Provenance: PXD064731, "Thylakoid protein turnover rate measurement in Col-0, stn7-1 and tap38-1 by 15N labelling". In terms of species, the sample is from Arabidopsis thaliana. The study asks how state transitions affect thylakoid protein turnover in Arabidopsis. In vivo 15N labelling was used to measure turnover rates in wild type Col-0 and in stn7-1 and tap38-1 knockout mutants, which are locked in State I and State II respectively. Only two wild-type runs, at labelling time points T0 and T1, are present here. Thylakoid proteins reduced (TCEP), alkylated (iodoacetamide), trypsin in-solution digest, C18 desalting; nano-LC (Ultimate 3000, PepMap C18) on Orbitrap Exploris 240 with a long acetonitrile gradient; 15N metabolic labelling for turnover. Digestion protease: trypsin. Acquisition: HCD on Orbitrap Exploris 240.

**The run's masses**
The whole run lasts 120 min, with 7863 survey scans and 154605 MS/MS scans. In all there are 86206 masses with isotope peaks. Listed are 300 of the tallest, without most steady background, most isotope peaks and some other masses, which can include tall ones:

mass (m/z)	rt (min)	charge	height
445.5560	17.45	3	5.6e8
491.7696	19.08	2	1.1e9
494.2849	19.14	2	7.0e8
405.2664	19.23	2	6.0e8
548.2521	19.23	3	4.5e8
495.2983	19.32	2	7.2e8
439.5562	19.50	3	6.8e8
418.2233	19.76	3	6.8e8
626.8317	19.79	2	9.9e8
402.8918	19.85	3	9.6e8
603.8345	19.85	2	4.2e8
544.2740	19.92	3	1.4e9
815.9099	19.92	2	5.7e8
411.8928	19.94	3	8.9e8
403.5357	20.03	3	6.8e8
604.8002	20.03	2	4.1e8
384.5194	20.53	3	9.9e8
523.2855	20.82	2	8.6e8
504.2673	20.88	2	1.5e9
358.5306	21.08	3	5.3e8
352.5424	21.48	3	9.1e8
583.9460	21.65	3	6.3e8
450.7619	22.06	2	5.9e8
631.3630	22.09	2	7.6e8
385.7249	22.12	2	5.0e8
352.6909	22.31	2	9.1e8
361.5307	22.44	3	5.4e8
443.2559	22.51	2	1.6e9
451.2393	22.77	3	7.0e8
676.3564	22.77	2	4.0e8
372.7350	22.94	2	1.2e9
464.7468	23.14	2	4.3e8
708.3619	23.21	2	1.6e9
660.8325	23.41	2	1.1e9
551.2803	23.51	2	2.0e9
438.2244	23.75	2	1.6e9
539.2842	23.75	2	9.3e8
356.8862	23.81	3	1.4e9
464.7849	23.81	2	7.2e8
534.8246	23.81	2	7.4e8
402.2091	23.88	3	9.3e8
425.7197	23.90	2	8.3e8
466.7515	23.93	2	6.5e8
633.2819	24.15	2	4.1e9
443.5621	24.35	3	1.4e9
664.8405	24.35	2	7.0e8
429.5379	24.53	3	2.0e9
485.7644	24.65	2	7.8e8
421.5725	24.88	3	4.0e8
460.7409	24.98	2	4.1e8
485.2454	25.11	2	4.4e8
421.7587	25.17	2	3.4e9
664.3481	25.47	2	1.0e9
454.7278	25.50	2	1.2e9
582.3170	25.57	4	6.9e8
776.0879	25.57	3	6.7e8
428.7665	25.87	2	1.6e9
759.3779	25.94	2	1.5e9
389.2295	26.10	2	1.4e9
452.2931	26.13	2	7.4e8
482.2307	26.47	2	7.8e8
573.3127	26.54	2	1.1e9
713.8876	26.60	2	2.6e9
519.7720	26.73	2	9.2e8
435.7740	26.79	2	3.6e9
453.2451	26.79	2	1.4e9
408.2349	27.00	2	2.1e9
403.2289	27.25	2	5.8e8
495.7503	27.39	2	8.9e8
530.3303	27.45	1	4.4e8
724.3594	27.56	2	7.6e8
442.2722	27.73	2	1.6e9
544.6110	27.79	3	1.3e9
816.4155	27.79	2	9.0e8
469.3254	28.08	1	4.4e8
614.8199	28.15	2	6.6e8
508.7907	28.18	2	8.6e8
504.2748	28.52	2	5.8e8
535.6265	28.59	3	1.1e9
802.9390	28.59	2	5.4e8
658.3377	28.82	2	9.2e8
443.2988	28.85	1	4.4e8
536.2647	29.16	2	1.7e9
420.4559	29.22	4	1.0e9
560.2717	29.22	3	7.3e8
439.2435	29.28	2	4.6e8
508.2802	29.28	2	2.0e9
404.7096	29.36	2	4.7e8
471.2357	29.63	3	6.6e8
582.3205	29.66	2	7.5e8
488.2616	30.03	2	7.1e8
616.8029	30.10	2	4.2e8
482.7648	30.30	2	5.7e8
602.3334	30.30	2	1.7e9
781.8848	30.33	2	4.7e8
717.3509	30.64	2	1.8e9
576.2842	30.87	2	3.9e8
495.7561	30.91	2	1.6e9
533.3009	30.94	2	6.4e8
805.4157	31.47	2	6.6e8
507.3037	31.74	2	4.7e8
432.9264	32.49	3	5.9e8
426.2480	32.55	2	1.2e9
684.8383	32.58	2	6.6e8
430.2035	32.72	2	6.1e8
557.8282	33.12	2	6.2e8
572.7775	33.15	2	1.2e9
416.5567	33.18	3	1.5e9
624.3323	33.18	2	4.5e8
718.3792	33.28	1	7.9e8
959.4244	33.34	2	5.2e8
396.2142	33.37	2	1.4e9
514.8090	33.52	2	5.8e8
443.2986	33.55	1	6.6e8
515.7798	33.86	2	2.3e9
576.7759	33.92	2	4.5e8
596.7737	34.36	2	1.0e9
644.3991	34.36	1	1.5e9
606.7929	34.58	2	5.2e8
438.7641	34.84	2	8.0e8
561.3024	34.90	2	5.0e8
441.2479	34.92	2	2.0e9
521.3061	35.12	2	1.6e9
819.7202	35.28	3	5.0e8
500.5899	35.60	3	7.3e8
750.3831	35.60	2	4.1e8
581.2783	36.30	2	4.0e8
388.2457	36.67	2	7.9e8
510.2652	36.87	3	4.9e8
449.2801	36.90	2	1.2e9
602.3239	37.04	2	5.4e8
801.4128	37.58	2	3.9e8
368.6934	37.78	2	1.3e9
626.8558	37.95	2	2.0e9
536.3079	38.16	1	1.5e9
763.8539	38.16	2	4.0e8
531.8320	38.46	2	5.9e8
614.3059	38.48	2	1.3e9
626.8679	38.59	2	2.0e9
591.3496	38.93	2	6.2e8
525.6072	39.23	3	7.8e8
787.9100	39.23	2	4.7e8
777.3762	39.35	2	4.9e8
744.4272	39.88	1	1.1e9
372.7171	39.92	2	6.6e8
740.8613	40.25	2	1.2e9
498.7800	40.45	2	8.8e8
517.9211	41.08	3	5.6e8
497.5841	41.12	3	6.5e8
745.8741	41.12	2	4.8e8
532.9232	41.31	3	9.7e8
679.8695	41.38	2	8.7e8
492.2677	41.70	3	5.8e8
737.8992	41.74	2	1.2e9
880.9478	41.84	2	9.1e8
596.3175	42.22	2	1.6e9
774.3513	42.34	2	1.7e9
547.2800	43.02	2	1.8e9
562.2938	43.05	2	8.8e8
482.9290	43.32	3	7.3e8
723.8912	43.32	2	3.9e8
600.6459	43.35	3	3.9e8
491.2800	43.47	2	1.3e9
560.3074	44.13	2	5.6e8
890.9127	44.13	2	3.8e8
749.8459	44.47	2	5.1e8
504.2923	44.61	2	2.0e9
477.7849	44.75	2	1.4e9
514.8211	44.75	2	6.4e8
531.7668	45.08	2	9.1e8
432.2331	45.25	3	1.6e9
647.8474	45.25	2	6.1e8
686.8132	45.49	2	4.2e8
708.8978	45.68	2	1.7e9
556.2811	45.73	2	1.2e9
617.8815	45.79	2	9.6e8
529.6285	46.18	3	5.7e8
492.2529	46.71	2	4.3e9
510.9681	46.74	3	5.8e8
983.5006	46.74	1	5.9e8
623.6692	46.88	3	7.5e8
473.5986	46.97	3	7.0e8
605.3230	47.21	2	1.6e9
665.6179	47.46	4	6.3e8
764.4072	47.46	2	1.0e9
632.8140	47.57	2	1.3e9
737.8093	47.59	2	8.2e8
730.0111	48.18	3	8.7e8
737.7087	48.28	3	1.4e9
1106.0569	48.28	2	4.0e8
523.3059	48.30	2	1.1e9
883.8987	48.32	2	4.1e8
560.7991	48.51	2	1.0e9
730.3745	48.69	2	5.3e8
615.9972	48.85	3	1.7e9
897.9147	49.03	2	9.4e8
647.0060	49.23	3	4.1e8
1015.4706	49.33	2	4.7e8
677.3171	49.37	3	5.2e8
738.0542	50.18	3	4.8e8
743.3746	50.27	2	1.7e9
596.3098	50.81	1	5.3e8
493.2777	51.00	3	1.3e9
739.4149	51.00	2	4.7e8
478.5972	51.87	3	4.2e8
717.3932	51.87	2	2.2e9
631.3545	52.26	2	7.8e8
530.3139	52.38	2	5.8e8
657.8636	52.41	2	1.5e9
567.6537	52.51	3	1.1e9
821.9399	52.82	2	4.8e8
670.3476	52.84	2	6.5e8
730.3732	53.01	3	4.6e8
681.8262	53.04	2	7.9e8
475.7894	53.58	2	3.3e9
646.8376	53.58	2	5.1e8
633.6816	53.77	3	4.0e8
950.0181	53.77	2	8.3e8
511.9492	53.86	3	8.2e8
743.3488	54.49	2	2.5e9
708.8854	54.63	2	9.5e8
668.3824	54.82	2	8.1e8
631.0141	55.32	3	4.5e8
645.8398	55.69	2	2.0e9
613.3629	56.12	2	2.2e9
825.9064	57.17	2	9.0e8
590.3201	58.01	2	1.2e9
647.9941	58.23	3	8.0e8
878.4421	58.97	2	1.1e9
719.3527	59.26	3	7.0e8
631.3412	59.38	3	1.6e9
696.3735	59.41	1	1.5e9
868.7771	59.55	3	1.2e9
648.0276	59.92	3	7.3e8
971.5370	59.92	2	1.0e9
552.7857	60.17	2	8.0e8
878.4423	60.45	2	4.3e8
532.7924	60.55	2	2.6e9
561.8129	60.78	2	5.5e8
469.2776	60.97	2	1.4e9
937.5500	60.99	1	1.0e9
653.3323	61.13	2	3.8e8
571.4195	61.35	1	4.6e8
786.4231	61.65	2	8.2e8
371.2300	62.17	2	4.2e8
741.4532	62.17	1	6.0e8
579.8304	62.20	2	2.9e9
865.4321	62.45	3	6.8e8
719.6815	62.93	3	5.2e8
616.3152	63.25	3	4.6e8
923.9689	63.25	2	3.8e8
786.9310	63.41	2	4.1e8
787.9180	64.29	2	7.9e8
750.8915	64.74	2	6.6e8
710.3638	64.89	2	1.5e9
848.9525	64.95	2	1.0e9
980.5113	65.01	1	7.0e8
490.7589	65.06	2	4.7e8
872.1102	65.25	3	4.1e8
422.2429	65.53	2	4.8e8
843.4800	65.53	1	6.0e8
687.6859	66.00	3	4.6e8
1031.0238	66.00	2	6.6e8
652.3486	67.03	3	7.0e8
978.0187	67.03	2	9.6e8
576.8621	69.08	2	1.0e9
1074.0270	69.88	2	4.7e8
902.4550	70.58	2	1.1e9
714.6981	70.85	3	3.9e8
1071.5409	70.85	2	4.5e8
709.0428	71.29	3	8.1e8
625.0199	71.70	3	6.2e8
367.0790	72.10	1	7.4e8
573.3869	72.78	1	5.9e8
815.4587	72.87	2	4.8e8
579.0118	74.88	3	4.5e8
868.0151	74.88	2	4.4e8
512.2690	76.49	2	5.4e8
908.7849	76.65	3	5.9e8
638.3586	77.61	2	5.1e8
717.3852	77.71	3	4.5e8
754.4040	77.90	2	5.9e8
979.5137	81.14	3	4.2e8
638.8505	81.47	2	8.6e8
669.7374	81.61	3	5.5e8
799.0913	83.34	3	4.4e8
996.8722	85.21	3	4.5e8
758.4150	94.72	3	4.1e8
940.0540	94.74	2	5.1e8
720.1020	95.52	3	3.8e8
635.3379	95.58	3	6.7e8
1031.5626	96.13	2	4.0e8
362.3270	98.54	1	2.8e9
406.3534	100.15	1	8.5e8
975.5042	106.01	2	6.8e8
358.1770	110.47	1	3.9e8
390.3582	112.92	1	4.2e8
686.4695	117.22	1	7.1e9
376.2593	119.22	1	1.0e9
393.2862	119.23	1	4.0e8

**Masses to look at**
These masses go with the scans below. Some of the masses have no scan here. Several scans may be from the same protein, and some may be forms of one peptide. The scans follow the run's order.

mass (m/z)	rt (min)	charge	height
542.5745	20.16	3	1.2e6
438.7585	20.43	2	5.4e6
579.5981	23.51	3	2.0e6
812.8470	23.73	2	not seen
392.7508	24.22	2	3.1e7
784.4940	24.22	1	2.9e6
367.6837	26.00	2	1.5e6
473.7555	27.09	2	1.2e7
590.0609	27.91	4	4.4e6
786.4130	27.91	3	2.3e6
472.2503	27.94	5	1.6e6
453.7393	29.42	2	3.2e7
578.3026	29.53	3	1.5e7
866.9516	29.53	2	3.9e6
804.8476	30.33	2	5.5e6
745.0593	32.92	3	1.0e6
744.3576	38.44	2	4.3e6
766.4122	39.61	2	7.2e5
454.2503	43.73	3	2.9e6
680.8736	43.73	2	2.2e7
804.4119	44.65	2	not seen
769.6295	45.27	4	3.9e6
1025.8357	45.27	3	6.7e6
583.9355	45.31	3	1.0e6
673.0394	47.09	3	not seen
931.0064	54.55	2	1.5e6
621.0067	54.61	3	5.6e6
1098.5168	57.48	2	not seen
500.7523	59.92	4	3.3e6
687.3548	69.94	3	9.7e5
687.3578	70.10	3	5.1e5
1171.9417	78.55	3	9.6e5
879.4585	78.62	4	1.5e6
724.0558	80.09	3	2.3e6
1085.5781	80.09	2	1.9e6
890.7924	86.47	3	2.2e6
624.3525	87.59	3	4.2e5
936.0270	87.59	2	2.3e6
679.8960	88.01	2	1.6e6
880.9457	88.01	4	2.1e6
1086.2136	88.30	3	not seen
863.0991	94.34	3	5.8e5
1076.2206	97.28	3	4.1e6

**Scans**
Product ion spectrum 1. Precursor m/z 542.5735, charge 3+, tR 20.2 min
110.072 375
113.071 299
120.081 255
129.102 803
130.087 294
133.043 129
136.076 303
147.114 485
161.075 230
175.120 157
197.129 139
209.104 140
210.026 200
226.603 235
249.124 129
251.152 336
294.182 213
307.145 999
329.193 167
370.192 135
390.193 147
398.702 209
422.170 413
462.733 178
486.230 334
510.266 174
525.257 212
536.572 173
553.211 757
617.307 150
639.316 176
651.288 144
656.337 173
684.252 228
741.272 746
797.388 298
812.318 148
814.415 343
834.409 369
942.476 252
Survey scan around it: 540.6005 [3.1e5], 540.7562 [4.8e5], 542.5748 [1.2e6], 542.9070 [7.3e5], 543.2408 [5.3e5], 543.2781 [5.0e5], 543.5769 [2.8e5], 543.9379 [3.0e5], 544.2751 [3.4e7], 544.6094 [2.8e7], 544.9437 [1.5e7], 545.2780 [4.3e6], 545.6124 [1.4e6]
Ranking:
#1 QLREETGAGMMDC[+57.0215]K (prob. 0.99)
From: Polyprotein of EF-Ts, chloroplastic (PETs, Q9SZD6)
Peak identities:
307.145 → y2
129.102 → y1-H2O
553.211 → y4
741.272 → y6
147.114 → y1
422.170 → y3
814.415 → b7
797.388 → b7-NH3
130.087 → y1-NH3
942.476 → b9
684.252 → y5
398.702 → b7-H2O²⁺
462.733 → b9-H2O²⁺
639.316 → b5-NH3
510.266 → b4-NH3
536.572 → p-H2O³⁺
656.337 → b5
812.318 → y7
651.288 → b12-H2O²⁺
370.192 → b6-H2O²⁺
133.043 → imm(C(cam))

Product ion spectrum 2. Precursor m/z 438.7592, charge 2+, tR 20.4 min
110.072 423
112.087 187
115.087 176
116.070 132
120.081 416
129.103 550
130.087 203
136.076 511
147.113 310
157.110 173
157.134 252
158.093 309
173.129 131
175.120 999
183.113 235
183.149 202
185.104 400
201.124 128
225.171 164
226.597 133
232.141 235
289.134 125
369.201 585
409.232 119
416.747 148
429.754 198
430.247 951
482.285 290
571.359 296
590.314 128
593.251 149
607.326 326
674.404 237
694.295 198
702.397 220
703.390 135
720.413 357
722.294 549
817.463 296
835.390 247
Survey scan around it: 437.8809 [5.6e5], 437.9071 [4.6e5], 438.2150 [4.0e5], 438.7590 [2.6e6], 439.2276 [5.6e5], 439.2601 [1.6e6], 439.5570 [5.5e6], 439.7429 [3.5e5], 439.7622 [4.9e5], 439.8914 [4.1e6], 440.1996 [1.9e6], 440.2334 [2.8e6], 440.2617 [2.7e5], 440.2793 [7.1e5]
Ranking:
#1 RISLTMR (prob. 0.95)
From: Polyprotein of EF-Ts, chloroplastic (PETs, Q9SZD6)
Peak identities:
175.120 → y1
430.247 → p-NH3²⁺
720.413 → y6
607.326 → y5
158.093 → y1-NH3
571.359 → b5
674.404 → a6
702.397 → b6
429.754 → p-H2O²⁺
112.087 → imm(R-NH3)
157.110 → y1-H2O
703.390 → y6-NH3
289.134 → y2-NH3
Probable second peptide in the scan: FREC[+57.0215]ELIHGR, charge 3, m/z 439.56; its peaks: y2 232.141, y3 369.201, y4 482.285, b4 593.251, b5 722.294

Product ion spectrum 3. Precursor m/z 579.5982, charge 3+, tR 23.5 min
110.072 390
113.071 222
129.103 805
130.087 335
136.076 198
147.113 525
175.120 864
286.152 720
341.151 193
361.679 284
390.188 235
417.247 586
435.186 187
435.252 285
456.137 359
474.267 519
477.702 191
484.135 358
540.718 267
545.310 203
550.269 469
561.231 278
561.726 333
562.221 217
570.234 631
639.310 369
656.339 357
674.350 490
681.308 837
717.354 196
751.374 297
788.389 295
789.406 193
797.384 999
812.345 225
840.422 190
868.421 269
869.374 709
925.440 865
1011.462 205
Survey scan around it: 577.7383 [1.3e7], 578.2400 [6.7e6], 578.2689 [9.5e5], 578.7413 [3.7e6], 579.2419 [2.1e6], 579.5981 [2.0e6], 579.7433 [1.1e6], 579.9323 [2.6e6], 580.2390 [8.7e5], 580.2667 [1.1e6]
Ranking:
#1 [-17.0265]-QLREETGAGMMDC[+57.0215]KK (prob. 0.99)
From: Polyprotein of EF-Ts, chloroplastic (PETs, Q9SZD6)
Peak identities:
797.384 → b7
925.440 → b9
681.308 → y5
129.103 → y1-H2O
286.152 → int(RE)
869.374 → y7
147.113 → y1
550.269 → y4
639.310 → b5
130.087 → y1-NH3
361.679 → b6-H2O²⁺
868.421 → b8
390.188 → b7-H2O²⁺
812.345 → y6
341.151 → y5²⁺
840.422 → a8
435.186 → y7²⁺

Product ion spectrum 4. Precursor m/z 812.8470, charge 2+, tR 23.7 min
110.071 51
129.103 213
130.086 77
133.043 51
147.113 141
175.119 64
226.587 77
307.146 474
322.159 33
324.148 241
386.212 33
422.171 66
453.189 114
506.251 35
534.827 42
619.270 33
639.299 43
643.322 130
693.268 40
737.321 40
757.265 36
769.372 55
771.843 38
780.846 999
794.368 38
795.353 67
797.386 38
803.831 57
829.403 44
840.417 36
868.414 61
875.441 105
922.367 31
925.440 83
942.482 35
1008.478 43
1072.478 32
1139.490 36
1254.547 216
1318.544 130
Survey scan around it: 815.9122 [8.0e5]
Compared with scan 1, this peptide measures about 1.02 Da lighter. The peaks in common include scan 1's y1, y2 and y3.
Ranking:
#1 [-17.0265]-QLREETGAGM[+15.9949]MDC[+57.0215]K (prob. 0.85)
#2 [-17.0265]-QLREETGAGMM[+15.9949]DC[+57.0215]K (prob. 0.15)
From: Polyprotein of EF-Ts, chloroplastic (PETs, Q9SZD6)
Peak identities, assuming the first:
780.846 → p-CH4SO²⁺
307.146 → y2
1254.547 → b12-CH4SO
129.103 → y1-H2O
147.113 → y1
1318.544 → b12
925.440 → b9
130.086 → y1-NH3
422.171 → y3
868.414 → b8
803.831 → p-H2O²⁺
133.043 → imm(C(cam))
1008.478 → b10-CH4SO
639.299 → b5
693.268 → y6-CH4SO
797.386 → b7
757.265 → y6
1072.478 → b10

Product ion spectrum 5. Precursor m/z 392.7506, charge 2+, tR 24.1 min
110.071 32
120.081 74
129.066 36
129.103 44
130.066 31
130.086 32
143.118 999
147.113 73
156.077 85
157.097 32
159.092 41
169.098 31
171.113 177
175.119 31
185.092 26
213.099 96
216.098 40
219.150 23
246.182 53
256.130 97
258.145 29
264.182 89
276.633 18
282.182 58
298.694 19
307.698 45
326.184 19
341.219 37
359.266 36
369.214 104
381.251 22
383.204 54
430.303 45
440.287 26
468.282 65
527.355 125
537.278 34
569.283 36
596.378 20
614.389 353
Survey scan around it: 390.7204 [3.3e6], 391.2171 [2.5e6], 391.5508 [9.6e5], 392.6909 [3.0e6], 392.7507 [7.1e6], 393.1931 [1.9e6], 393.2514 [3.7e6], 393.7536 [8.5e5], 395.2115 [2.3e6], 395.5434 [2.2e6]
Ranking:
#1 GISPALVK (prob. 0.99)
From: Polyprotein of EF-Ts, chloroplastic (PETs, Q9SZD6)
Peak identities:
143.118 → a2
614.389 → y6
171.113 → b2
527.355 → y5
369.214 → int(ISPA)
256.130 → int(SPA)
264.182 → y5²⁺
147.113 → y1
282.182 → int(PAL)
246.182 → y2
307.698 → y6²⁺
430.303 → y4
129.103 → y1-H2O
359.266 → y3
130.086 → y1-NH3
157.097 → int(SP-CO)
169.098 → int(PA)
258.145 → b3
185.092 → int(SP)
381.251 → int(PALV)
596.378 → y6-H2O
298.694 → y6-H2O²⁺

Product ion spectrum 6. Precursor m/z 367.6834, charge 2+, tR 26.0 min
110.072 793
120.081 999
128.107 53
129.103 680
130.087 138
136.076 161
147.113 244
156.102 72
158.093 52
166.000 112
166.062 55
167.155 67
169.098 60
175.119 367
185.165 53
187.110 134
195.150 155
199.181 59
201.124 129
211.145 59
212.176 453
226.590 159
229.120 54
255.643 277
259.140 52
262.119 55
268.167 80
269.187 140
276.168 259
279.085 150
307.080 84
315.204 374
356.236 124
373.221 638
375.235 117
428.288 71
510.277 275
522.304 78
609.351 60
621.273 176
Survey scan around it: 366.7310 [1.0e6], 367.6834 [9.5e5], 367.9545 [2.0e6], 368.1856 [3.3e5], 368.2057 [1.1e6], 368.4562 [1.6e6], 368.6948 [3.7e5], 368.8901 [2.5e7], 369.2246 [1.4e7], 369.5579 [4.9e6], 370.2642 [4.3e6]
Ranking: no peptide assigned

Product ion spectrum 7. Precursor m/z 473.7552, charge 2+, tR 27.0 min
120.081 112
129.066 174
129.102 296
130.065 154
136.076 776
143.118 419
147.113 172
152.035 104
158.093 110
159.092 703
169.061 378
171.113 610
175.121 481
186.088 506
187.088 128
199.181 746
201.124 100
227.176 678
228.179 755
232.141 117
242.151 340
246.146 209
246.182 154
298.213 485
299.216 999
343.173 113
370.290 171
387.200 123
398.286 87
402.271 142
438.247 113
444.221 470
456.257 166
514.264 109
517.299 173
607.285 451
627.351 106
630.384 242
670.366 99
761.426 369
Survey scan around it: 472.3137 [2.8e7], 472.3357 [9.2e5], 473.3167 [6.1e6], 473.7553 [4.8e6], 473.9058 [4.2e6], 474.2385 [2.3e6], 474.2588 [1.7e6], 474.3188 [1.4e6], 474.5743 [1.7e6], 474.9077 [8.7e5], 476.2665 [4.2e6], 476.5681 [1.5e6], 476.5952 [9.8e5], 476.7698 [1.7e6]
Ranking:
#1 GQMLDGVVK (prob. 0.99)
From: Polyprotein of EF-Ts, chloroplastic (PETs, Q9SZD6)
Peak identities:
186.088 → b2
169.061 → b2-NH3
761.426 → y7
129.102 → y1-H2O
630.384 → y6
517.299 → y5
147.113 → y1
246.182 → y2
402.271 → y4
158.093 → a2

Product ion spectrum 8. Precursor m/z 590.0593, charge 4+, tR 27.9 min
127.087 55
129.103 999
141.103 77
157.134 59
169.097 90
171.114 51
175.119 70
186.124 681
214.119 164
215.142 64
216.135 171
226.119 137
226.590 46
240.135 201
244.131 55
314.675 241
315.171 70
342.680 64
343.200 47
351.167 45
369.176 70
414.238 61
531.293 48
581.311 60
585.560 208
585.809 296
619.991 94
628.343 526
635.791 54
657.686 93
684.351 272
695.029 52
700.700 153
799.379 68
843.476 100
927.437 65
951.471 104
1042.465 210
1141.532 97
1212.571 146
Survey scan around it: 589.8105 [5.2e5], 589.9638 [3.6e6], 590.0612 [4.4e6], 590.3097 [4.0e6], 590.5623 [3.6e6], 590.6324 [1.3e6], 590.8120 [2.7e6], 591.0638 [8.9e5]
Ranking:
#1 EKEIEMQREDLLSKPENIR (prob. 0.90)
From: Polyprotein of EF-Ts, chloroplastic (PETs, Q9SZD6)
Peak identities:
628.343 → y5
585.809 → p-NH3⁴⁺
314.675 → y5²⁺
585.560 → p-H2O⁴⁺
240.135 → b2-H2O
700.700 → y17³⁺
843.476 → y7
619.991 → y15³⁺
657.686 → y16³⁺
175.119 → y1
369.176 → b3-H2O
635.791 → b10-H2O²⁺
531.293 → y4

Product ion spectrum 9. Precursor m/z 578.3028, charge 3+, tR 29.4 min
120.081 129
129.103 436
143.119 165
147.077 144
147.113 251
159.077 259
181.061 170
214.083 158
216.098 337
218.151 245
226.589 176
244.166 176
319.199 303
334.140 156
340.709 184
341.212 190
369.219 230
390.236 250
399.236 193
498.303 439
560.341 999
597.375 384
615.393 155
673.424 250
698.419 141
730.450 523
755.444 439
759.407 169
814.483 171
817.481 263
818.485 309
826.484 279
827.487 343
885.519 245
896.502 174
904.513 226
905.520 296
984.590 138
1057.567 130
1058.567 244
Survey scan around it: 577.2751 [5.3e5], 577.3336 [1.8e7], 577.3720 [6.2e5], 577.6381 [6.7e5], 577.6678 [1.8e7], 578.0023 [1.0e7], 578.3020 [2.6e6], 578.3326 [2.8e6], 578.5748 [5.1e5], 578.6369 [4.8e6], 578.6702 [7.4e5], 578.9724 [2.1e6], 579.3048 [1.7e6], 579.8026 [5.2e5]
Ranking:
#1 SQDFAAEVAAQTAAKPK (prob. 0.90)
From: Polyprotein of EF-Ts, chloroplastic (PETs, Q9SZD6)
Peak identities:
129.103 → y1-H2O
597.375 → y6-H2O
216.098 → b2
147.113 → y1
885.519 → y9
399.236 → y8-NH3²⁺
244.166 → y2
814.483 → y8
759.407 → y15²⁺
334.140 → int(DFA)
615.393 → y6
984.590 → y10
120.081 → imm(F)

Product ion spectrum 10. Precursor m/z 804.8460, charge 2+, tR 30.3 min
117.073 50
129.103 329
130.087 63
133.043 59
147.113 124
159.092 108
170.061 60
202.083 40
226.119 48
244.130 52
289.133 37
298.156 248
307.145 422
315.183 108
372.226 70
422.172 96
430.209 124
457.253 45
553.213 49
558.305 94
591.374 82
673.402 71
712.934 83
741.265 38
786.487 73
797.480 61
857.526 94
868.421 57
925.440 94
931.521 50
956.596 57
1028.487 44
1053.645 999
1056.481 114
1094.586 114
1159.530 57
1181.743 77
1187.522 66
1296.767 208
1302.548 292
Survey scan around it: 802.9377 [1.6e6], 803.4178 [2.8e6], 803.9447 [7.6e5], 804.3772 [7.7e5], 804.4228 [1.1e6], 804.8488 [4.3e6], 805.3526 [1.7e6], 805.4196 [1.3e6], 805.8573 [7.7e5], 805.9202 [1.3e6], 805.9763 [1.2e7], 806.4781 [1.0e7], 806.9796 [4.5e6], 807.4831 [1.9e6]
Compared with scan 4, the neutral mass is about 16.00 Da lighter. Shared peaks include that scan's b8, b9, y1, y2 and y3. Shifted by that mass: that scan's b10 to 1056.481, b12 to 1302.548.
Ranking:
#1 [-17.0265]-QLREETGAGMMDC[+57.0215]K (prob. 0.90)
From: Polyprotein of EF-Ts, chloroplastic (PETs, Q9SZD6)
Peak identities:
307.145 → y2
129.103 → y1-H2O
1302.548 → b12
147.113 → y1
1056.481 → b10
422.172 → y3
925.440 → b9
1187.522 → b11
130.087 → y1-NH3
133.043 → imm(C(cam))
1159.530 → a11
868.421 → b8
553.213 → y4
1028.487 → a10
289.133 → y2-H2O

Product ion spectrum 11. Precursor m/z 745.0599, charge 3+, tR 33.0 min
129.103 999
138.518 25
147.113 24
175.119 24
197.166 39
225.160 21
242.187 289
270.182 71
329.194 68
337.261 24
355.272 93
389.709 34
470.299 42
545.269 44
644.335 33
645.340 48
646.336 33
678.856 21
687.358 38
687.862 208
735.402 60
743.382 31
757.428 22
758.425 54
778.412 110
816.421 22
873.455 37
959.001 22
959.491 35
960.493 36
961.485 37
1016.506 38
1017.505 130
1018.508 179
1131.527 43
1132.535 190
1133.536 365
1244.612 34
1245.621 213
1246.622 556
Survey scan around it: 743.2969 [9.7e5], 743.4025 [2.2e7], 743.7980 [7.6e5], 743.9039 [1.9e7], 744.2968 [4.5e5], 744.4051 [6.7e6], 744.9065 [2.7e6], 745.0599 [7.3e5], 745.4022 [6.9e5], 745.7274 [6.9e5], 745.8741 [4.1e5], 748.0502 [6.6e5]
Ranking:
#1 KSEMPAVKNEELVPGATFTGK (prob. 0.60)
#2 another sequence or form (prob. 0.40)
From: Polyprotein of EF-Ts, chloroplastic (PETs, Q9SZD6), if the peptide is right
Peak identities:
129.103 → y1-H2O
778.412 → y8
389.709 → y8²⁺
743.382 → b7
147.113 → y1

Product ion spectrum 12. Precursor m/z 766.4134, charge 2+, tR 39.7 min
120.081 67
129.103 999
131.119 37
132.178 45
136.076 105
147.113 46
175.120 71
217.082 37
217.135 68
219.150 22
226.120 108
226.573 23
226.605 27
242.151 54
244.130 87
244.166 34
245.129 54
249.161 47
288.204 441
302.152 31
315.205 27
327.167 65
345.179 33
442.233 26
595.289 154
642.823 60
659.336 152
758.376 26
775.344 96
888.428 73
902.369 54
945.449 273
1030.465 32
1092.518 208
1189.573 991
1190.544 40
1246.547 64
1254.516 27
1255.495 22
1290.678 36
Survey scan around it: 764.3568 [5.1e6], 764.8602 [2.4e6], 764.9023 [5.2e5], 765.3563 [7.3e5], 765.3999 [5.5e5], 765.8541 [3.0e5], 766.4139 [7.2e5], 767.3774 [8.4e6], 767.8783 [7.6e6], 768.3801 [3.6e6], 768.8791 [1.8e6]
Ranking:
#1 LQQDVQFTLGSPAK (prob. 0.50)
#2 LQEAM[+15.9949]NMLKRGPK (prob. 0.15)
#3 another sequence or form (prob. 0.35)
From: Cytochrome c-552/DMSO reductase-like haem-binding domain-containing protein (C24_LOCUS16496, A0A5S9XN06), if the peptide is right
Peak identities, assuming the first:
129.103 → y1-H2O
120.081 → imm(F)
242.151 → b2
147.113 → y1
1290.678 → y12
315.205 → y3
442.233 → y5-NH3

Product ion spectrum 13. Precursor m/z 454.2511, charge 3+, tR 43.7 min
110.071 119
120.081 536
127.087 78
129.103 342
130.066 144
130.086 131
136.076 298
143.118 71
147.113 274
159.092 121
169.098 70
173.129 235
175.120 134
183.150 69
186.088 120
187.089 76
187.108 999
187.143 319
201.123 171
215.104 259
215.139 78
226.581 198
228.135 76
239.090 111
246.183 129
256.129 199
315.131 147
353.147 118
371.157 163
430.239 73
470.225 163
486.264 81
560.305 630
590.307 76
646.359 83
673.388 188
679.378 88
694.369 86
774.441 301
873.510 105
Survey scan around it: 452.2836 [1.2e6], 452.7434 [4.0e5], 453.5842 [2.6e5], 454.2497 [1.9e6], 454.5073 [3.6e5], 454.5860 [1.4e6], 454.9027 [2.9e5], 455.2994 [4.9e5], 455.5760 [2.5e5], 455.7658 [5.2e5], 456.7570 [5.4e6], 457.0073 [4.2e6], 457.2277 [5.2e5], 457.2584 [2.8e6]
Ranking:
#1 DVSSVVTIGQEVK (prob. 0.99)
From: Polyprotein of EF-Ts, chloroplastic (PETs, Q9SZD6)
Peak identities:
187.108 → a2
560.305 → y5
129.103 → y1-H2O
187.143 → int(TI-CO)
774.441 → y7
147.113 → y1
215.104 → b2
173.129 → int(VT-CO)
673.388 → y6
201.123 → int(VT)
371.157 → b4-H2O
470.225 → b5-H2O
315.131 → int(GQE)
130.086 → y1-NH3
246.183 → y2
186.088 → int(GQ)
873.510 → y8
486.264 → y4-NH3
215.139 → int(TI)

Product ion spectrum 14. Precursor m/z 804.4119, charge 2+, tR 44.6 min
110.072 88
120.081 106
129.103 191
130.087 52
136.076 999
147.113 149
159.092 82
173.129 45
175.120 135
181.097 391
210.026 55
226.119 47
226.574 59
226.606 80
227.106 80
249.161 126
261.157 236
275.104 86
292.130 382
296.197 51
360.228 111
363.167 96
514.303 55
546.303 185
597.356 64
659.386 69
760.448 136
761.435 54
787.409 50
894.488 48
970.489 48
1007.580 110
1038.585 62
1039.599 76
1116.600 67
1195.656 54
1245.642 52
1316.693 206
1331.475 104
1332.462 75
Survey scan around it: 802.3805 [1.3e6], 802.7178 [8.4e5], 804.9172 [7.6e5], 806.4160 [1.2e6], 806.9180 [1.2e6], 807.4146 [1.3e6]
Ranking:
#1 YQAEEQVTLWVNK (prob. 0.99)
From: Transmembrane 9 superfamily member 1 (TMN1, Q940G0)
Peak identities:
136.076 → imm(Y)
292.130 → b2
261.157 → y2
1316.693 → y11
129.103 → y1-H2O
546.303 → y4
147.113 → y1
760.448 → y6
360.228 → y3
363.167 → b3
275.104 → b2-NH3
159.092 → imm(W)
659.386 → y5
1116.600 → y9
1245.642 → y10
130.087 → y1-NH3

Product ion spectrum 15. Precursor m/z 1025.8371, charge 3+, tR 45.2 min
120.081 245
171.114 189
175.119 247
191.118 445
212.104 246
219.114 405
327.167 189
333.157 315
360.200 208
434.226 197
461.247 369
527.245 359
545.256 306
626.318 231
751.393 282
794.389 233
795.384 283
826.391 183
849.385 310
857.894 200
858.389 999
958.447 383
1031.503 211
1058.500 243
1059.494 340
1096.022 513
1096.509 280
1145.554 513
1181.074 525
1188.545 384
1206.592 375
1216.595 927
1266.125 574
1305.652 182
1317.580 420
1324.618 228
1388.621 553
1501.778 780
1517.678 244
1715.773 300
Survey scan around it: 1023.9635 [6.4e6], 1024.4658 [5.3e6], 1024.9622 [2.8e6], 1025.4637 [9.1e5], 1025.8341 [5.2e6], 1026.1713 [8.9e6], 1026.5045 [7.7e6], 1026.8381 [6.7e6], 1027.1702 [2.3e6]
Ranking:
#1 ATGTDVVAAVEEQDSTPVVAEDKETVASEK (prob. 0.90)
From: Polyprotein of EF-Ts, chloroplastic (PETs, Q9SZD6)
Peak identities:
1216.595 → y23²⁺
1501.778 → y14
1266.125 → y24²⁺
1181.074 → y22²⁺
1145.554 → y21²⁺
1096.022 → y20²⁺
1206.592 → y11
527.245 → b6-H2O
545.256 → b6
751.393 → y14²⁺
212.104 → b3-H2O
626.318 → b7-H2O
1031.503 → y19²⁺
434.226 → y4
171.114 → int(VA)
1305.652 → y12

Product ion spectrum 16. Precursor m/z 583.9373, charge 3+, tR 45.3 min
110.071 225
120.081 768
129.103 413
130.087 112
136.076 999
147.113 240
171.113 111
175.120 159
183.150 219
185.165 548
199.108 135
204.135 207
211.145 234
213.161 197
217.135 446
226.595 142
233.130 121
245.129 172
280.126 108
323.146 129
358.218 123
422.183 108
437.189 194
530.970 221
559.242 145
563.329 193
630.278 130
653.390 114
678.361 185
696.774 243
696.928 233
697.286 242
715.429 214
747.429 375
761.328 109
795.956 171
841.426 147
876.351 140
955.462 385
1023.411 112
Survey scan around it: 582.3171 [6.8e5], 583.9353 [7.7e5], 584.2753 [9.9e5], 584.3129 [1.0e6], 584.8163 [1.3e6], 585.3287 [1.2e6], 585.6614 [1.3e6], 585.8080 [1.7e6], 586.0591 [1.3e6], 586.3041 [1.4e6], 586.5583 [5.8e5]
Ranking:
#1 LPFPSNAFDMAHC[+57.0215]SR (prob. 0.99)
From: Probable methyltransferase PMT20 (At1g31850, Q9C6S7)
Peak identities:
120.081 → imm(F)
211.145 → b2
110.071 → imm(H)
183.150 → a2
245.129 → y2-NH3
175.120 → y1
559.242 → y4
876.351 → y7
630.278 → y5
358.218 → b3
1023.411 → y8
761.328 → y6
422.183 → y3
280.126 → y4²⁺

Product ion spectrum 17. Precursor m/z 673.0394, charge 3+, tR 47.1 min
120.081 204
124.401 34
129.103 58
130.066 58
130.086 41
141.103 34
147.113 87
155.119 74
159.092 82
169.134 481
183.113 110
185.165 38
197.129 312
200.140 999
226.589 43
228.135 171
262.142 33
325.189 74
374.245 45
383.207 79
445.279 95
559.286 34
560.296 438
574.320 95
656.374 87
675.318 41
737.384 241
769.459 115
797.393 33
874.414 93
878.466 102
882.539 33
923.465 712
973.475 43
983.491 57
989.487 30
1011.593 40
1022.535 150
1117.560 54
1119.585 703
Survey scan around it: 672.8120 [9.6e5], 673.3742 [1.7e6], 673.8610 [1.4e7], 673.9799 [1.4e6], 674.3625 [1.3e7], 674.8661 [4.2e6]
Ranking:
#1 RLDSLALLEQPYIKDDK (prob. 0.90)
From: Polyprotein of EF-Ts, chloroplastic (PETs, Q9SZD6)
Peak identities:
769.459 → b7
878.466 → y7
147.113 → y1
656.374 → b6
129.103 → y1-H2O
1117.560 → y9-H2O
130.086 → y1-NH3
1011.593 → b9
559.286 → y9-H2O²⁺
882.539 → b8
262.142 → y2
989.487 → y8-NH3
Probable second peptide in the scan: NLPVWYEAGAVK, charge 2, m/z 673.86; its peaks: b2 228.135, b3 325.189, y5 445.279, y6 574.320, y7 737.384, y8 923.465, b8 973.475, y9 1022.535, y10 1119.585

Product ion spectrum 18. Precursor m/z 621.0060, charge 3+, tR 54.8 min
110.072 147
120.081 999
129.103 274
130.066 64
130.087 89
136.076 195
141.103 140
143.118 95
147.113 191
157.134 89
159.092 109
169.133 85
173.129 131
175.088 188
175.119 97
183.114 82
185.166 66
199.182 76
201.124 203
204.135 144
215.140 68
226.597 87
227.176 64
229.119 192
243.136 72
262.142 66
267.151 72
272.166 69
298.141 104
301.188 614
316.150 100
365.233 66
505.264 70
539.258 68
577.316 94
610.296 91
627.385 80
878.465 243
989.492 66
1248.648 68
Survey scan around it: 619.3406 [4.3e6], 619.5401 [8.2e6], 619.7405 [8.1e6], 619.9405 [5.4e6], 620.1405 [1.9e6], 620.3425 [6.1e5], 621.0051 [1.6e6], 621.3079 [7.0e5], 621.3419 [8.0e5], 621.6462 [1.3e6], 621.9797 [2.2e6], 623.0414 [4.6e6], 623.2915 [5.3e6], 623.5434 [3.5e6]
Against scan 17, this peptide measures about 156.10 Da lighter. Recurring here: scan 17's y1, y2 and y7.
Ranking:
#1 LDSLALLEQPYIKDDK (prob. 0.90)
From: Polyprotein of EF-Ts, chloroplastic (PETs, Q9SZD6)
Peak identities:
129.103 → y1-H2O
878.465 → y7
201.124 → a2
136.076 → imm(Y)
229.119 → b2
147.113 → y1
298.141 → b3-H2O
316.150 → b3
130.087 → y1-NH3
505.264 → y4
1248.648 → y10
989.492 → y8-NH3
262.142 → y2

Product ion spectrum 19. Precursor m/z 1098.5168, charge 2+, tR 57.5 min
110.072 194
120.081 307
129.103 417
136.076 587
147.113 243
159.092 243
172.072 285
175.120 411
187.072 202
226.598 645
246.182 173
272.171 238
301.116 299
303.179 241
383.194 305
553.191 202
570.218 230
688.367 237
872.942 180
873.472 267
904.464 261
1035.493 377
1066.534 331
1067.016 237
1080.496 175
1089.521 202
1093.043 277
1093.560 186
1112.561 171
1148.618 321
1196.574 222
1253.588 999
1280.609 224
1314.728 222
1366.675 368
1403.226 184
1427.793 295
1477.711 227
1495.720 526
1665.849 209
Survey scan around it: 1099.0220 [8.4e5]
Ranking:
#1 NGEETGIELGEYSEAEELVK (prob. 0.99)
From: Protein PAM71-homolog, chloroplastic (PAM71-HL, Q9T0H9)
Peak identities:
1253.588 → y11
136.076 → imm(Y)
1495.720 → y13
129.103 → y1-H2O
1366.675 → y12
301.116 → b3
172.072 → b2
904.464 → y8
147.113 → y1
570.218 → b6-H2O
1477.711 → y13-H2O
1196.574 → y10
187.072 → int(GE)
1089.521 → p-H2O²⁺
246.182 → y2

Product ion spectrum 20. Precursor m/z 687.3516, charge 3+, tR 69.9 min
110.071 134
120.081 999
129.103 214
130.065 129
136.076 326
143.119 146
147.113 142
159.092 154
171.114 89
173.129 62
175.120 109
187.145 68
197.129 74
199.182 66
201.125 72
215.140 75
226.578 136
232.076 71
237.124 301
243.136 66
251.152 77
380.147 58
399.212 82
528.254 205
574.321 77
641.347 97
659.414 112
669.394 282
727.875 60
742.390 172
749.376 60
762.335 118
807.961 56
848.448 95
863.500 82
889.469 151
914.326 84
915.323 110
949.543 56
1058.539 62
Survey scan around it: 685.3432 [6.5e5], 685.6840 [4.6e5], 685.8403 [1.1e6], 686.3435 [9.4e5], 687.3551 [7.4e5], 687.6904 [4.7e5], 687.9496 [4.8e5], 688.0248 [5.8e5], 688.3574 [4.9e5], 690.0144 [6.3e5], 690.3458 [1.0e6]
Ranking:
#1 TYDLLHLDSLFTLESHR (prob. 0.99)
From: Probable methyltransferase PMT20 (At1g31850, Q9C6S7)
Peak identities:
120.081 → imm(F)
136.076 → imm(Y)
237.124 → a2
528.254 → y4
742.390 → y6
889.469 → y7
110.071 → imm(H)
175.120 → y1
641.347 → y5
399.212 → y3
251.152 → int(LH)
215.140 → int(TL)
197.129 → int(TL-H2O)
201.125 → int(SL)
187.145 → int(TL-CO)
243.136 → int(LE)
1058.539 → b9
173.129 → int(SL-CO)
727.875 → y12²⁺
380.147 → b3

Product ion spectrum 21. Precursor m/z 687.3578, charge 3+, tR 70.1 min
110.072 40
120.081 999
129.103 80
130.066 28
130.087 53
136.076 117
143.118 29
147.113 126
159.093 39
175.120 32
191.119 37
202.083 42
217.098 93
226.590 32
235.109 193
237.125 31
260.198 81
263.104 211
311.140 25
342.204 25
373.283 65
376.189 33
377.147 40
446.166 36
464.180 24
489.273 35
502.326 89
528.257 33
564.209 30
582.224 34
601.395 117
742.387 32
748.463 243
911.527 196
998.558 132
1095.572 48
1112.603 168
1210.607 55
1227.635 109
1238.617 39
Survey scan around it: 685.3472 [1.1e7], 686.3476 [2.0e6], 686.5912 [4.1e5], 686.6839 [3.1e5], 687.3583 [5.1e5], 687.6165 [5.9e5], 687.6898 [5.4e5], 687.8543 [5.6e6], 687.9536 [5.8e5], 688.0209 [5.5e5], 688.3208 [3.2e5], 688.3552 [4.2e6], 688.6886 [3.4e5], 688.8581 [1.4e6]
Same precursor as scan 20 and at about the same time. Shared peaks include scan 20's y1, y4 and y6.
Ranking:
#1 TYDLLHLDSLFTLESHR (prob. 0.60)
#2 another sequence or form (prob. 0.40)
From: Probable methyltransferase PMT20 (At1g31850, Q9C6S7), if the peptide is right
Peak identities:
120.081 → imm(F)
136.076 → imm(Y)
110.072 → imm(H)
528.257 → y4
742.387 → y6
175.120 → y1
237.125 → a2
342.204 → int(DLL)
Probable second peptide in the scan: FDNSYFVELLK, charge 2, m/z 687.85; its peaks: y1 147.113, y2 260.198, b2 263.104, y3 373.283, b3 377.147, b4 464.180, y4 502.326, y5 601.395, y6 748.463, y7 911.527, y8 998.558, y9 1112.603

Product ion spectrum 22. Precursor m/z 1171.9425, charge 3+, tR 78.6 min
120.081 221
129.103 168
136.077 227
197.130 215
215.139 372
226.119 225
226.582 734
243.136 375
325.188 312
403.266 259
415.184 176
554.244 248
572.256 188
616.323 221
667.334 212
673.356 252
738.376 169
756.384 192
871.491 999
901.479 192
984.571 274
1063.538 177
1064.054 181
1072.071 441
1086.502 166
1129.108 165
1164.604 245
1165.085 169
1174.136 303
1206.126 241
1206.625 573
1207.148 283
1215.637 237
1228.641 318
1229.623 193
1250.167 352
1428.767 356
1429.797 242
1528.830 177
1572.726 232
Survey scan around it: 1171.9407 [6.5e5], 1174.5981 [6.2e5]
Ranking:
#1 ELVDDLAMQAVANPQVQYVSIEDIPEEIKQK at M+1 (prob. 0.85)
#2 another sequence or form (prob. 0.15)
From: Polyprotein of EF-Ts, chloroplastic (PETs, Q9SZD6)
Peak identities:
871.491 → y7
1072.071 → y18²⁺
243.136 → b2
215.139 → a2
1428.767 → y12
1228.641 → y10
325.188 → int(PQV)
984.571 → y8
403.266 → y3
554.244 → b5-H2O
1164.604 → y20²⁺
136.077 → imm(Y)
226.119 → int(PQ)
667.334 → b6-H2O
901.479 → y15-NH3²⁺
756.384 → b7
572.256 → b5
1063.538 → y18-NH3²⁺
415.184 → int(DDLA)
738.376 → b7-H2O
129.103 → y1-H2O
1086.502 → b10
1129.108 → y19²⁺

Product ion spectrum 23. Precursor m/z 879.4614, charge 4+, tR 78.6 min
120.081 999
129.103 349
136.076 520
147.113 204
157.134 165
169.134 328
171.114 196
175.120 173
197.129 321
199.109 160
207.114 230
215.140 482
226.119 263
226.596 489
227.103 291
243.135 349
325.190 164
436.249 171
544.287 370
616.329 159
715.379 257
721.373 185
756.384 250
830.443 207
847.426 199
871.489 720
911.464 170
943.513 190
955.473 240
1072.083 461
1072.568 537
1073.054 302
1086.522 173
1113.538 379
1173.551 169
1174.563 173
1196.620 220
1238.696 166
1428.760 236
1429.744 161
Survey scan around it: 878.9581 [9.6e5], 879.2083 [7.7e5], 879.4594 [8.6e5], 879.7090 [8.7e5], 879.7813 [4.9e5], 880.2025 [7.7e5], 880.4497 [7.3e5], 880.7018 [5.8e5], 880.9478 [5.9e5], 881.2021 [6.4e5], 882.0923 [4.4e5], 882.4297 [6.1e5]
Ranking:
#1 ELVDDLAMQAVANPQVQYVSIEDIPEEIKQK at M+2 (prob. 0.50)
#2 another sequence or form (prob. 0.50)
From: Polyprotein of EF-Ts, chloroplastic (PETs, Q9SZD6), if the peptide is right
Peak identities:
871.489 → y7
136.076 → imm(Y)
215.140 → a2
1072.083 → y18²⁺
129.103 → y1-H2O
243.135 → b2
715.379 → int(PQVQYV)
756.384 → b7
1428.760 → y12
147.113 → y1
1086.522 → b10
436.249 → y7²⁺
325.190 → int(PQV)

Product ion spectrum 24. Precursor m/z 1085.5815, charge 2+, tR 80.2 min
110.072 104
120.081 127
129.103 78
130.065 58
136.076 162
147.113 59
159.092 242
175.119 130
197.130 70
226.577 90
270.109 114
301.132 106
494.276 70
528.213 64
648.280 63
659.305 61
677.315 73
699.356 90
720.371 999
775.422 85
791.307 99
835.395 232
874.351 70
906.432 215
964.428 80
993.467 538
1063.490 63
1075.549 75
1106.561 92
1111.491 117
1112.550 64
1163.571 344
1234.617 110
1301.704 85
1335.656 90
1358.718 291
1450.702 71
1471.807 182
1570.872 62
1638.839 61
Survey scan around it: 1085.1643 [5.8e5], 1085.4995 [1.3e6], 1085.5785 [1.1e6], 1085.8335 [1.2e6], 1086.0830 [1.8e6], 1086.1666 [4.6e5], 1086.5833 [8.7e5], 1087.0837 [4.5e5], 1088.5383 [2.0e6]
Ranking:
#1 WGGLGEVLGGNELIDSEIAIK (prob. 0.90)
From: Transmembrane 9 superfamily member 1 (TMN1, Q940G0)
Peak identities:
1358.718 → y13
159.092 → imm(W)
1471.807 → y14
301.132 → b3
699.356 → b7
1301.704 → y12
775.422 → y7
129.103 → y1-H2O
1570.872 → y15
147.113 → y1

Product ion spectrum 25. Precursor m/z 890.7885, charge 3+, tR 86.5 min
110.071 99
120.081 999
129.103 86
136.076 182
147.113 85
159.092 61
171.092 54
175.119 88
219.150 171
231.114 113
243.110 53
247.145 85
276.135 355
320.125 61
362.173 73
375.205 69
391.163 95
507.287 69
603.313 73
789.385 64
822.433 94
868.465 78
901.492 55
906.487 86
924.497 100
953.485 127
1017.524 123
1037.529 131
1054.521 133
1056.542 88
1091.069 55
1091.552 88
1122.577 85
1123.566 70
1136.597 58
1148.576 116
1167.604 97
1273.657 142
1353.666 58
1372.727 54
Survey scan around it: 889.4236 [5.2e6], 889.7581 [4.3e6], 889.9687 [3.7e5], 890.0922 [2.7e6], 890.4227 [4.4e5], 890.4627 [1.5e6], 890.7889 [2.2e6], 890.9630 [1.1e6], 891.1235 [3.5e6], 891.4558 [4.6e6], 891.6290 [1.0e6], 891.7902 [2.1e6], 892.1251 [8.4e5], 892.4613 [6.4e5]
Ranking:
#1 GAFVDFGAFTDGLVHVSQLSDNFVK (prob. 0.99)
From: Polyprotein of EF-Ts, chloroplastic (PETs, Q9SZD6)
Peak identities:
120.081 → imm(F)
276.135 → b3
219.150 → int(FV-CO)
1273.657 → y11
1037.529 → y9
953.485 → y17²⁺
1017.524 → y19²⁺
1148.576 → y21²⁺
110.071 → imm(H)
391.163 → int(DFGA)
822.433 → y7
129.103 → y1-H2O
247.145 → int(FV)
147.113 → y1
362.173 → int(FVD)
507.287 → y4
375.205 → b4
320.125 → int(DFG)
1136.597 → y10
1091.069 → y20²⁺
1372.727 → y12

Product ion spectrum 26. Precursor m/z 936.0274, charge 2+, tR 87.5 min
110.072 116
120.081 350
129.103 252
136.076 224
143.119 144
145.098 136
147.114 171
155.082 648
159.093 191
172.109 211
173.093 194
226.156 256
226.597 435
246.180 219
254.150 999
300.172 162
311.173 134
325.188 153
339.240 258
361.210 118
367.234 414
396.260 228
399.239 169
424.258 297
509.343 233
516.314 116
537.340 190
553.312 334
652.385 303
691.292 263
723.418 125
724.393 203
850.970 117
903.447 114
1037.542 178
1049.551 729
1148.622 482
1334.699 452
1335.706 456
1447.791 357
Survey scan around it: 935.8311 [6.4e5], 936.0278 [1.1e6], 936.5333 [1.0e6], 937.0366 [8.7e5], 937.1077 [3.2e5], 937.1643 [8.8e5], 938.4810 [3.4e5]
Ranking:
#1 GLPGVLWVLPDSYIDVK (prob. 0.99)
From: Multiple organellar RNA editing factor 9, chloroplastic (MORF9, Q9LPZ1)
Peak identities:
254.150 → int(PGV)
1049.551 → y9
1148.622 → y10
1335.706 → y11 isotope
1334.699 → y11
367.234 → int(LPGV)
1447.791 → y12
553.312 → int(PGVLW)
652.385 → int(PGVLWV)
424.258 → b5
691.292 → int(PDSYID)
129.103 → y1-H2O
509.343 → a6
396.260 → a5
136.076 → imm(Y)
246.180 → y2
724.393 → y6
159.093 → imm(W)
537.340 → b6
147.114 → y1
399.239 → int(VLW)
325.188 → b4
143.119 → a2
723.418 → b7
361.210 → y3
850.970 → y15²⁺

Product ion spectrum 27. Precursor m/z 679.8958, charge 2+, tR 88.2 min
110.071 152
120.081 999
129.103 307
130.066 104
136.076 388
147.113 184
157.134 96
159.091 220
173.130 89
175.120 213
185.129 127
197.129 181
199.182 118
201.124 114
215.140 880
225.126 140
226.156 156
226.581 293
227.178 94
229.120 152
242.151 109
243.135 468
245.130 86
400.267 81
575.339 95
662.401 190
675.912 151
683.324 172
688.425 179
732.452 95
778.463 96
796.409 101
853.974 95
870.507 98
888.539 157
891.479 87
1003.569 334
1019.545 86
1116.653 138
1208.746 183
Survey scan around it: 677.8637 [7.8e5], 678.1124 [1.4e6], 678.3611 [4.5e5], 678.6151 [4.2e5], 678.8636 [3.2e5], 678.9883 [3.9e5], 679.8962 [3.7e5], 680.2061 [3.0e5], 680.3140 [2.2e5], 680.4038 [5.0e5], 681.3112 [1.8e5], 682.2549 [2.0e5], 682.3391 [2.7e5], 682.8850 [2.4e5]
Ranking:
#1 ELLDSILDTIVK (prob. 0.99)
From: Exocyst complex component SEC8 (SEC8, Q93YU5)
Peak identities:
215.140 → a2
243.135 → b2
1003.569 → y9
129.103 → y1-H2O
147.113 → y1
688.425 → y6
888.539 → y8
225.126 → b2-H2O
1116.653 → y10
575.339 → y5

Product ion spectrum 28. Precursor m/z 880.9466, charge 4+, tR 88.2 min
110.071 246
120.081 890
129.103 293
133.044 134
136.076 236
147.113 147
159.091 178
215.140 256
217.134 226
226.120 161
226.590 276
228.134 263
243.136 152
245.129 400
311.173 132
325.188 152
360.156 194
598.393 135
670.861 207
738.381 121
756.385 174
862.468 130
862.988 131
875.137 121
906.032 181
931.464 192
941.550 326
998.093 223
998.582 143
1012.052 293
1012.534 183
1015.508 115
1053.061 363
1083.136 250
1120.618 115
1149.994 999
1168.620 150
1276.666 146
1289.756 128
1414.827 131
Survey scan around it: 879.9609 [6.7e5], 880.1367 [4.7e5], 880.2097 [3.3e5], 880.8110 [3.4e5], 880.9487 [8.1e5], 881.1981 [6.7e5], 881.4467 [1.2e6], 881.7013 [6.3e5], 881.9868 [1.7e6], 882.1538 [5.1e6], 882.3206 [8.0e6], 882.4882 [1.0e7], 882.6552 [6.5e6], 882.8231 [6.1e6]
Ranking:
#1 ELVDDLAMQVAAC[+57.0215]PQVEYLVTEDVSEEIVKK (prob. 0.60)
#2 another sequence or form (prob. 0.40)
From: Polyprotein of EF-Ts, chloroplastic (PETs, Q9SZD6), if the peptide is right
Peak identities:
1053.061 → y18²⁺
129.103 → y1-H2O
215.140 → a2
136.076 → imm(Y)
756.385 → b7
243.136 → b2
147.113 → y1
1276.666 → y11
598.393 → y5-H2O
133.044 → imm(C(cam))

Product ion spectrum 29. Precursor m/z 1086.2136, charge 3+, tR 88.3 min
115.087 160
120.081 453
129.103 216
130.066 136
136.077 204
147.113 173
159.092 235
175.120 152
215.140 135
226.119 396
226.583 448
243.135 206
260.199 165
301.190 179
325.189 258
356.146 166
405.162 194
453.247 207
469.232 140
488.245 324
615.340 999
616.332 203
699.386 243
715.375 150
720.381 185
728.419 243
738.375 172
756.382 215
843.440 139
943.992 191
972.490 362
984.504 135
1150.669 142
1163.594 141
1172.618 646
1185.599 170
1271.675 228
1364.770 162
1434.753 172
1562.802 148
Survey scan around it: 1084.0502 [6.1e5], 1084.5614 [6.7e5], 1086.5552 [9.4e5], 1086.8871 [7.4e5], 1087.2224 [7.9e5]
Ranking:
#1 ELVDDLAMQAVANPQVQYVSIEDIPEEIK (prob. 0.99)
From: Polyprotein of EF-Ts, chloroplastic (PETs, Q9SZD6)
Peak identities:
615.340 → y5
1172.618 → y10
226.119 → int(PQ)
972.490 → y8
325.189 → int(PQV)
728.419 → y6
1271.675 → y11
129.103 → y1-H2O
756.382 → b7
453.247 → int(PQVQ)
243.135 → b2
136.077 → imm(Y)
943.992 → y16²⁺
147.113 → y1
1434.753 → y12
738.375 → b7-H2O
1185.599 → b11
356.146 → int(PEE)
260.199 → y2
1562.802 → y13
469.232 → int(IPEE)
843.440 → y7
215.140 → a2

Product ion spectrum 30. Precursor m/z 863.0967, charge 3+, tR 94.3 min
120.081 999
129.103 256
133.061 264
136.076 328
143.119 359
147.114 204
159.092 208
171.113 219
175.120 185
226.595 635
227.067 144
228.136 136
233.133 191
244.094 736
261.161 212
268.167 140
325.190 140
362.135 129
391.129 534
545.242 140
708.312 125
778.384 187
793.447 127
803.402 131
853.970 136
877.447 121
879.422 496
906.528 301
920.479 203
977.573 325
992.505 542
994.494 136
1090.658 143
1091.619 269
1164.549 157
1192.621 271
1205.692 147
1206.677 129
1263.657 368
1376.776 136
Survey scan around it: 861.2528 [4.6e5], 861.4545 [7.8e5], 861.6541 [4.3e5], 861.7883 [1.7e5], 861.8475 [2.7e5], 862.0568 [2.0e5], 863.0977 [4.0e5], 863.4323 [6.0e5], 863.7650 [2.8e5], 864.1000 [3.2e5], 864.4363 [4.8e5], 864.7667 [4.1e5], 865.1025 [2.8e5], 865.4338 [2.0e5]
Ranking:
#1 DQM[+15.9949]IDTYLNTLATVLGSMEEAKK (prob. 0.90)
From: Multiple organellar RNA editing factor 9, chloroplastic (MORF9, Q9LPZ1)
Peak identities:
244.094 → b2
992.505 → y9
391.129 → b3
879.422 → y8
1263.657 → y12
136.076 → imm(Y)
1192.621 → y11
129.103 → y1-H2O
147.114 → y1
227.067 → b2-NH3

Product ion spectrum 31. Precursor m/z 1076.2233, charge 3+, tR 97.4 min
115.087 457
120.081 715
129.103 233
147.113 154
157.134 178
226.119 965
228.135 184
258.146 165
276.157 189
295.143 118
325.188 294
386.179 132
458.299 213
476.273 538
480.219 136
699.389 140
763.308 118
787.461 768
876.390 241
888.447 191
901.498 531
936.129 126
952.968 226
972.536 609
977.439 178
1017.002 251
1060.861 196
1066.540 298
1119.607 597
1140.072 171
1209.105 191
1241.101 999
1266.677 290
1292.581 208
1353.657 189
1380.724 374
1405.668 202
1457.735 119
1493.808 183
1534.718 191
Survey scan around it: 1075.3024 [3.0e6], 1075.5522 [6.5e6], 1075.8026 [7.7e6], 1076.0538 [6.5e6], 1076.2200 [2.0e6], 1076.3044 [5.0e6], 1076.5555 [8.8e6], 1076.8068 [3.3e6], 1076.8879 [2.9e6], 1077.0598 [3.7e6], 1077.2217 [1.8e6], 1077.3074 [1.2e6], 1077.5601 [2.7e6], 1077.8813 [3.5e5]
Ranking:
#1 AIQPFGAFVDFGAFTDGLVHVSQLSDNFVK (prob. 0.60)
#2 another sequence or form (prob. 0.40)
From: Polyprotein of EF-Ts, chloroplastic (PETs, Q9SZD6), if the peptide is right
Peak identities:
120.081 → imm(F)
129.103 → y1-H2O
157.134 → a2
1140.072 → y21-NH3²⁺
147.113 → y1
1457.735 → y27²⁺
Probable second peptide in the scan: RNDTM[+15.9949]ELTVTDIEKLEQVFSDPQVLNFFANPTITVEK, charge 4, m/z 1075.30; its peaks: y2 276.157, b3 386.179, y4 476.273, b6 763.308, y7 787.461, b7 876.390, y8 901.498, y9 972.536, b8 977.439, y10 1119.607, y11 1266.677, b11 1292.581, y12 1380.724, b12 1405.668, y13 1493.808

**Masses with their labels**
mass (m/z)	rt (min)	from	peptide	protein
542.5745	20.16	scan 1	QLREETGAGMMDC[+57.0215]K	PETs
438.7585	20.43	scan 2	RISLTMR	PETs
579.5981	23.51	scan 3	[-17.0265]-QLREETGAGMMDC[+57.0215]KK	PETs
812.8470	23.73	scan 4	[-17.0265]-QLREETGAGM[+15.9949]MDC[+57.0215]K (site uncertain)	PETs
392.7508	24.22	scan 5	GISPALVK	PETs
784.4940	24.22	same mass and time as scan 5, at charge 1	GISPALVK	PETs
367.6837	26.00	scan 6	unknown	-
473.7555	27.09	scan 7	GQMLDGVVK	PETs
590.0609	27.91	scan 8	EKEIEMQREDLLSKPENIR	PETs
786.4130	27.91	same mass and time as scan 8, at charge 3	EKEIEMQREDLLSKPENIR	PETs
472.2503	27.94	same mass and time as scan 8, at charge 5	EKEIEMQREDLLSKPENIR	PETs
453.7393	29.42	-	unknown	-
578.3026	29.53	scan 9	SQDFAAEVAAQTAAKPK	PETs
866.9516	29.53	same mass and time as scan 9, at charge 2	SQDFAAEVAAQTAAKPK	PETs
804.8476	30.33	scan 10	[-17.0265]-QLREETGAGMMDC[+57.0215]K	PETs
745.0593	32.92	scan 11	KSEMPAVKNEELVPGATFTGK (uncertain)	PETs, if the peptide is right
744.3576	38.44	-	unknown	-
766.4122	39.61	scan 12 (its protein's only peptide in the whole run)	LQQDVQFTLGSPAK (uncertain)	Cytochrome c-552/DMSO reductase-like haem-binding domain-containing protein (A0A5S9XN06), if the peptide is right (rests on one peptide)
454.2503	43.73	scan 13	DVSSVVTIGQEVK	PETs
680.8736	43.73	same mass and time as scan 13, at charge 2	DVSSVVTIGQEVK	PETs
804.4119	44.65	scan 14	YQAEEQVTLWVNK	TMN1
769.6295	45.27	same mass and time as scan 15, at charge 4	ATGTDVVAAVEEQDSTPVVAEDKETVASEK	PETs
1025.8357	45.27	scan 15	ATGTDVVAAVEEQDSTPVVAEDKETVASEK	PETs
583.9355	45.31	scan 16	LPFPSNAFDMAHC[+57.0215]SR	At1g31850
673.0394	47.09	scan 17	RLDSLALLEQPYIKDDK	PETs
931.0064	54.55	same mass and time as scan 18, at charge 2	LDSLALLEQPYIKDDK	PETs
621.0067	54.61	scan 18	LDSLALLEQPYIKDDK	PETs
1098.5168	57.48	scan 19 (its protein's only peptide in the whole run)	NGEETGIELGEYSEAEELVK	PAM71-HL (rests on one peptide)
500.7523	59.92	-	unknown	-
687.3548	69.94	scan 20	TYDLLHLDSLFTLESHR	At1g31850
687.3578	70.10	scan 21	TYDLLHLDSLFTLESHR (uncertain)	At1g31850, if the peptide is right
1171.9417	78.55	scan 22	ELVDDLAMQAVANPQVQYVSIEDIPEEIKQK at M+1	PETs
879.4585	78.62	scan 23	ELVDDLAMQAVANPQVQYVSIEDIPEEIKQK at M+2 (uncertain)	PETs, if the peptide is right
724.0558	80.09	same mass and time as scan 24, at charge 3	WGGLGEVLGGNELIDSEIAIK	TMN1
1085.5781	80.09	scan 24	WGGLGEVLGGNELIDSEIAIK	TMN1
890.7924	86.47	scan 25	GAFVDFGAFTDGLVHVSQLSDNFVK	PETs
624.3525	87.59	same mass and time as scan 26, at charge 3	GLPGVLWVLPDSYIDVK	MORF9
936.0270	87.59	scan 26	GLPGVLWVLPDSYIDVK	MORF9
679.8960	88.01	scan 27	ELLDSILDTIVK	SEC8
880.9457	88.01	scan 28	ELVDDLAMQVAAC[+57.0215]PQVEYLVTEDVSEEIVKK (uncertain)	PETs, if the peptide is right
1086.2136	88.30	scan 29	ELVDDLAMQAVANPQVQYVSIEDIPEEIK	PETs
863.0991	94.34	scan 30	DQM[+15.9949]IDTYLNTLATVLGSMEEAKK	MORF9
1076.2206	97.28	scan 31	AIQPFGAFVDFGAFTDGLVHVSQLSDNFVK (uncertain)	PETs, if the peptide is right

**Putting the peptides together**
- Scans 1, 2, 3, 4, 5, 7, 8, 9, 10, 13, 15, 17, 18, 22, 25 and 29: 14 peptides of Polyprotein of EF-Ts, chloroplastic (PETs, Q9SZD6). These scans cover residues 74-103, 150-187, 199-205, 248-256, 518-539, 667-683, 719-735, 764-778 and 845-894 of its 953 residues. Scans 11, 23, 28 and 31 may belong here too.
- Scans 14 and 24: 2 peptides of Transmembrane 9 superfamily member 1 (TMN1, Q940G0). These scans cover residues 31-43 and 72-92 of its 589 residues.
- Scans 16 and 20: 2 peptides of Probable methyltransferase PMT20 (At1g31850, Q9C6S7). These scans cover residues 256-270 and 515-531 of its 603 residues. Scan 21 may belong here too.
- Scans 26 and 30: 2 peptides of Multiple organellar RNA editing factor 9, chloroplastic (MORF9, Q9LPZ1). These scans cover residues 105-127 and 154-170 of its 232 residues.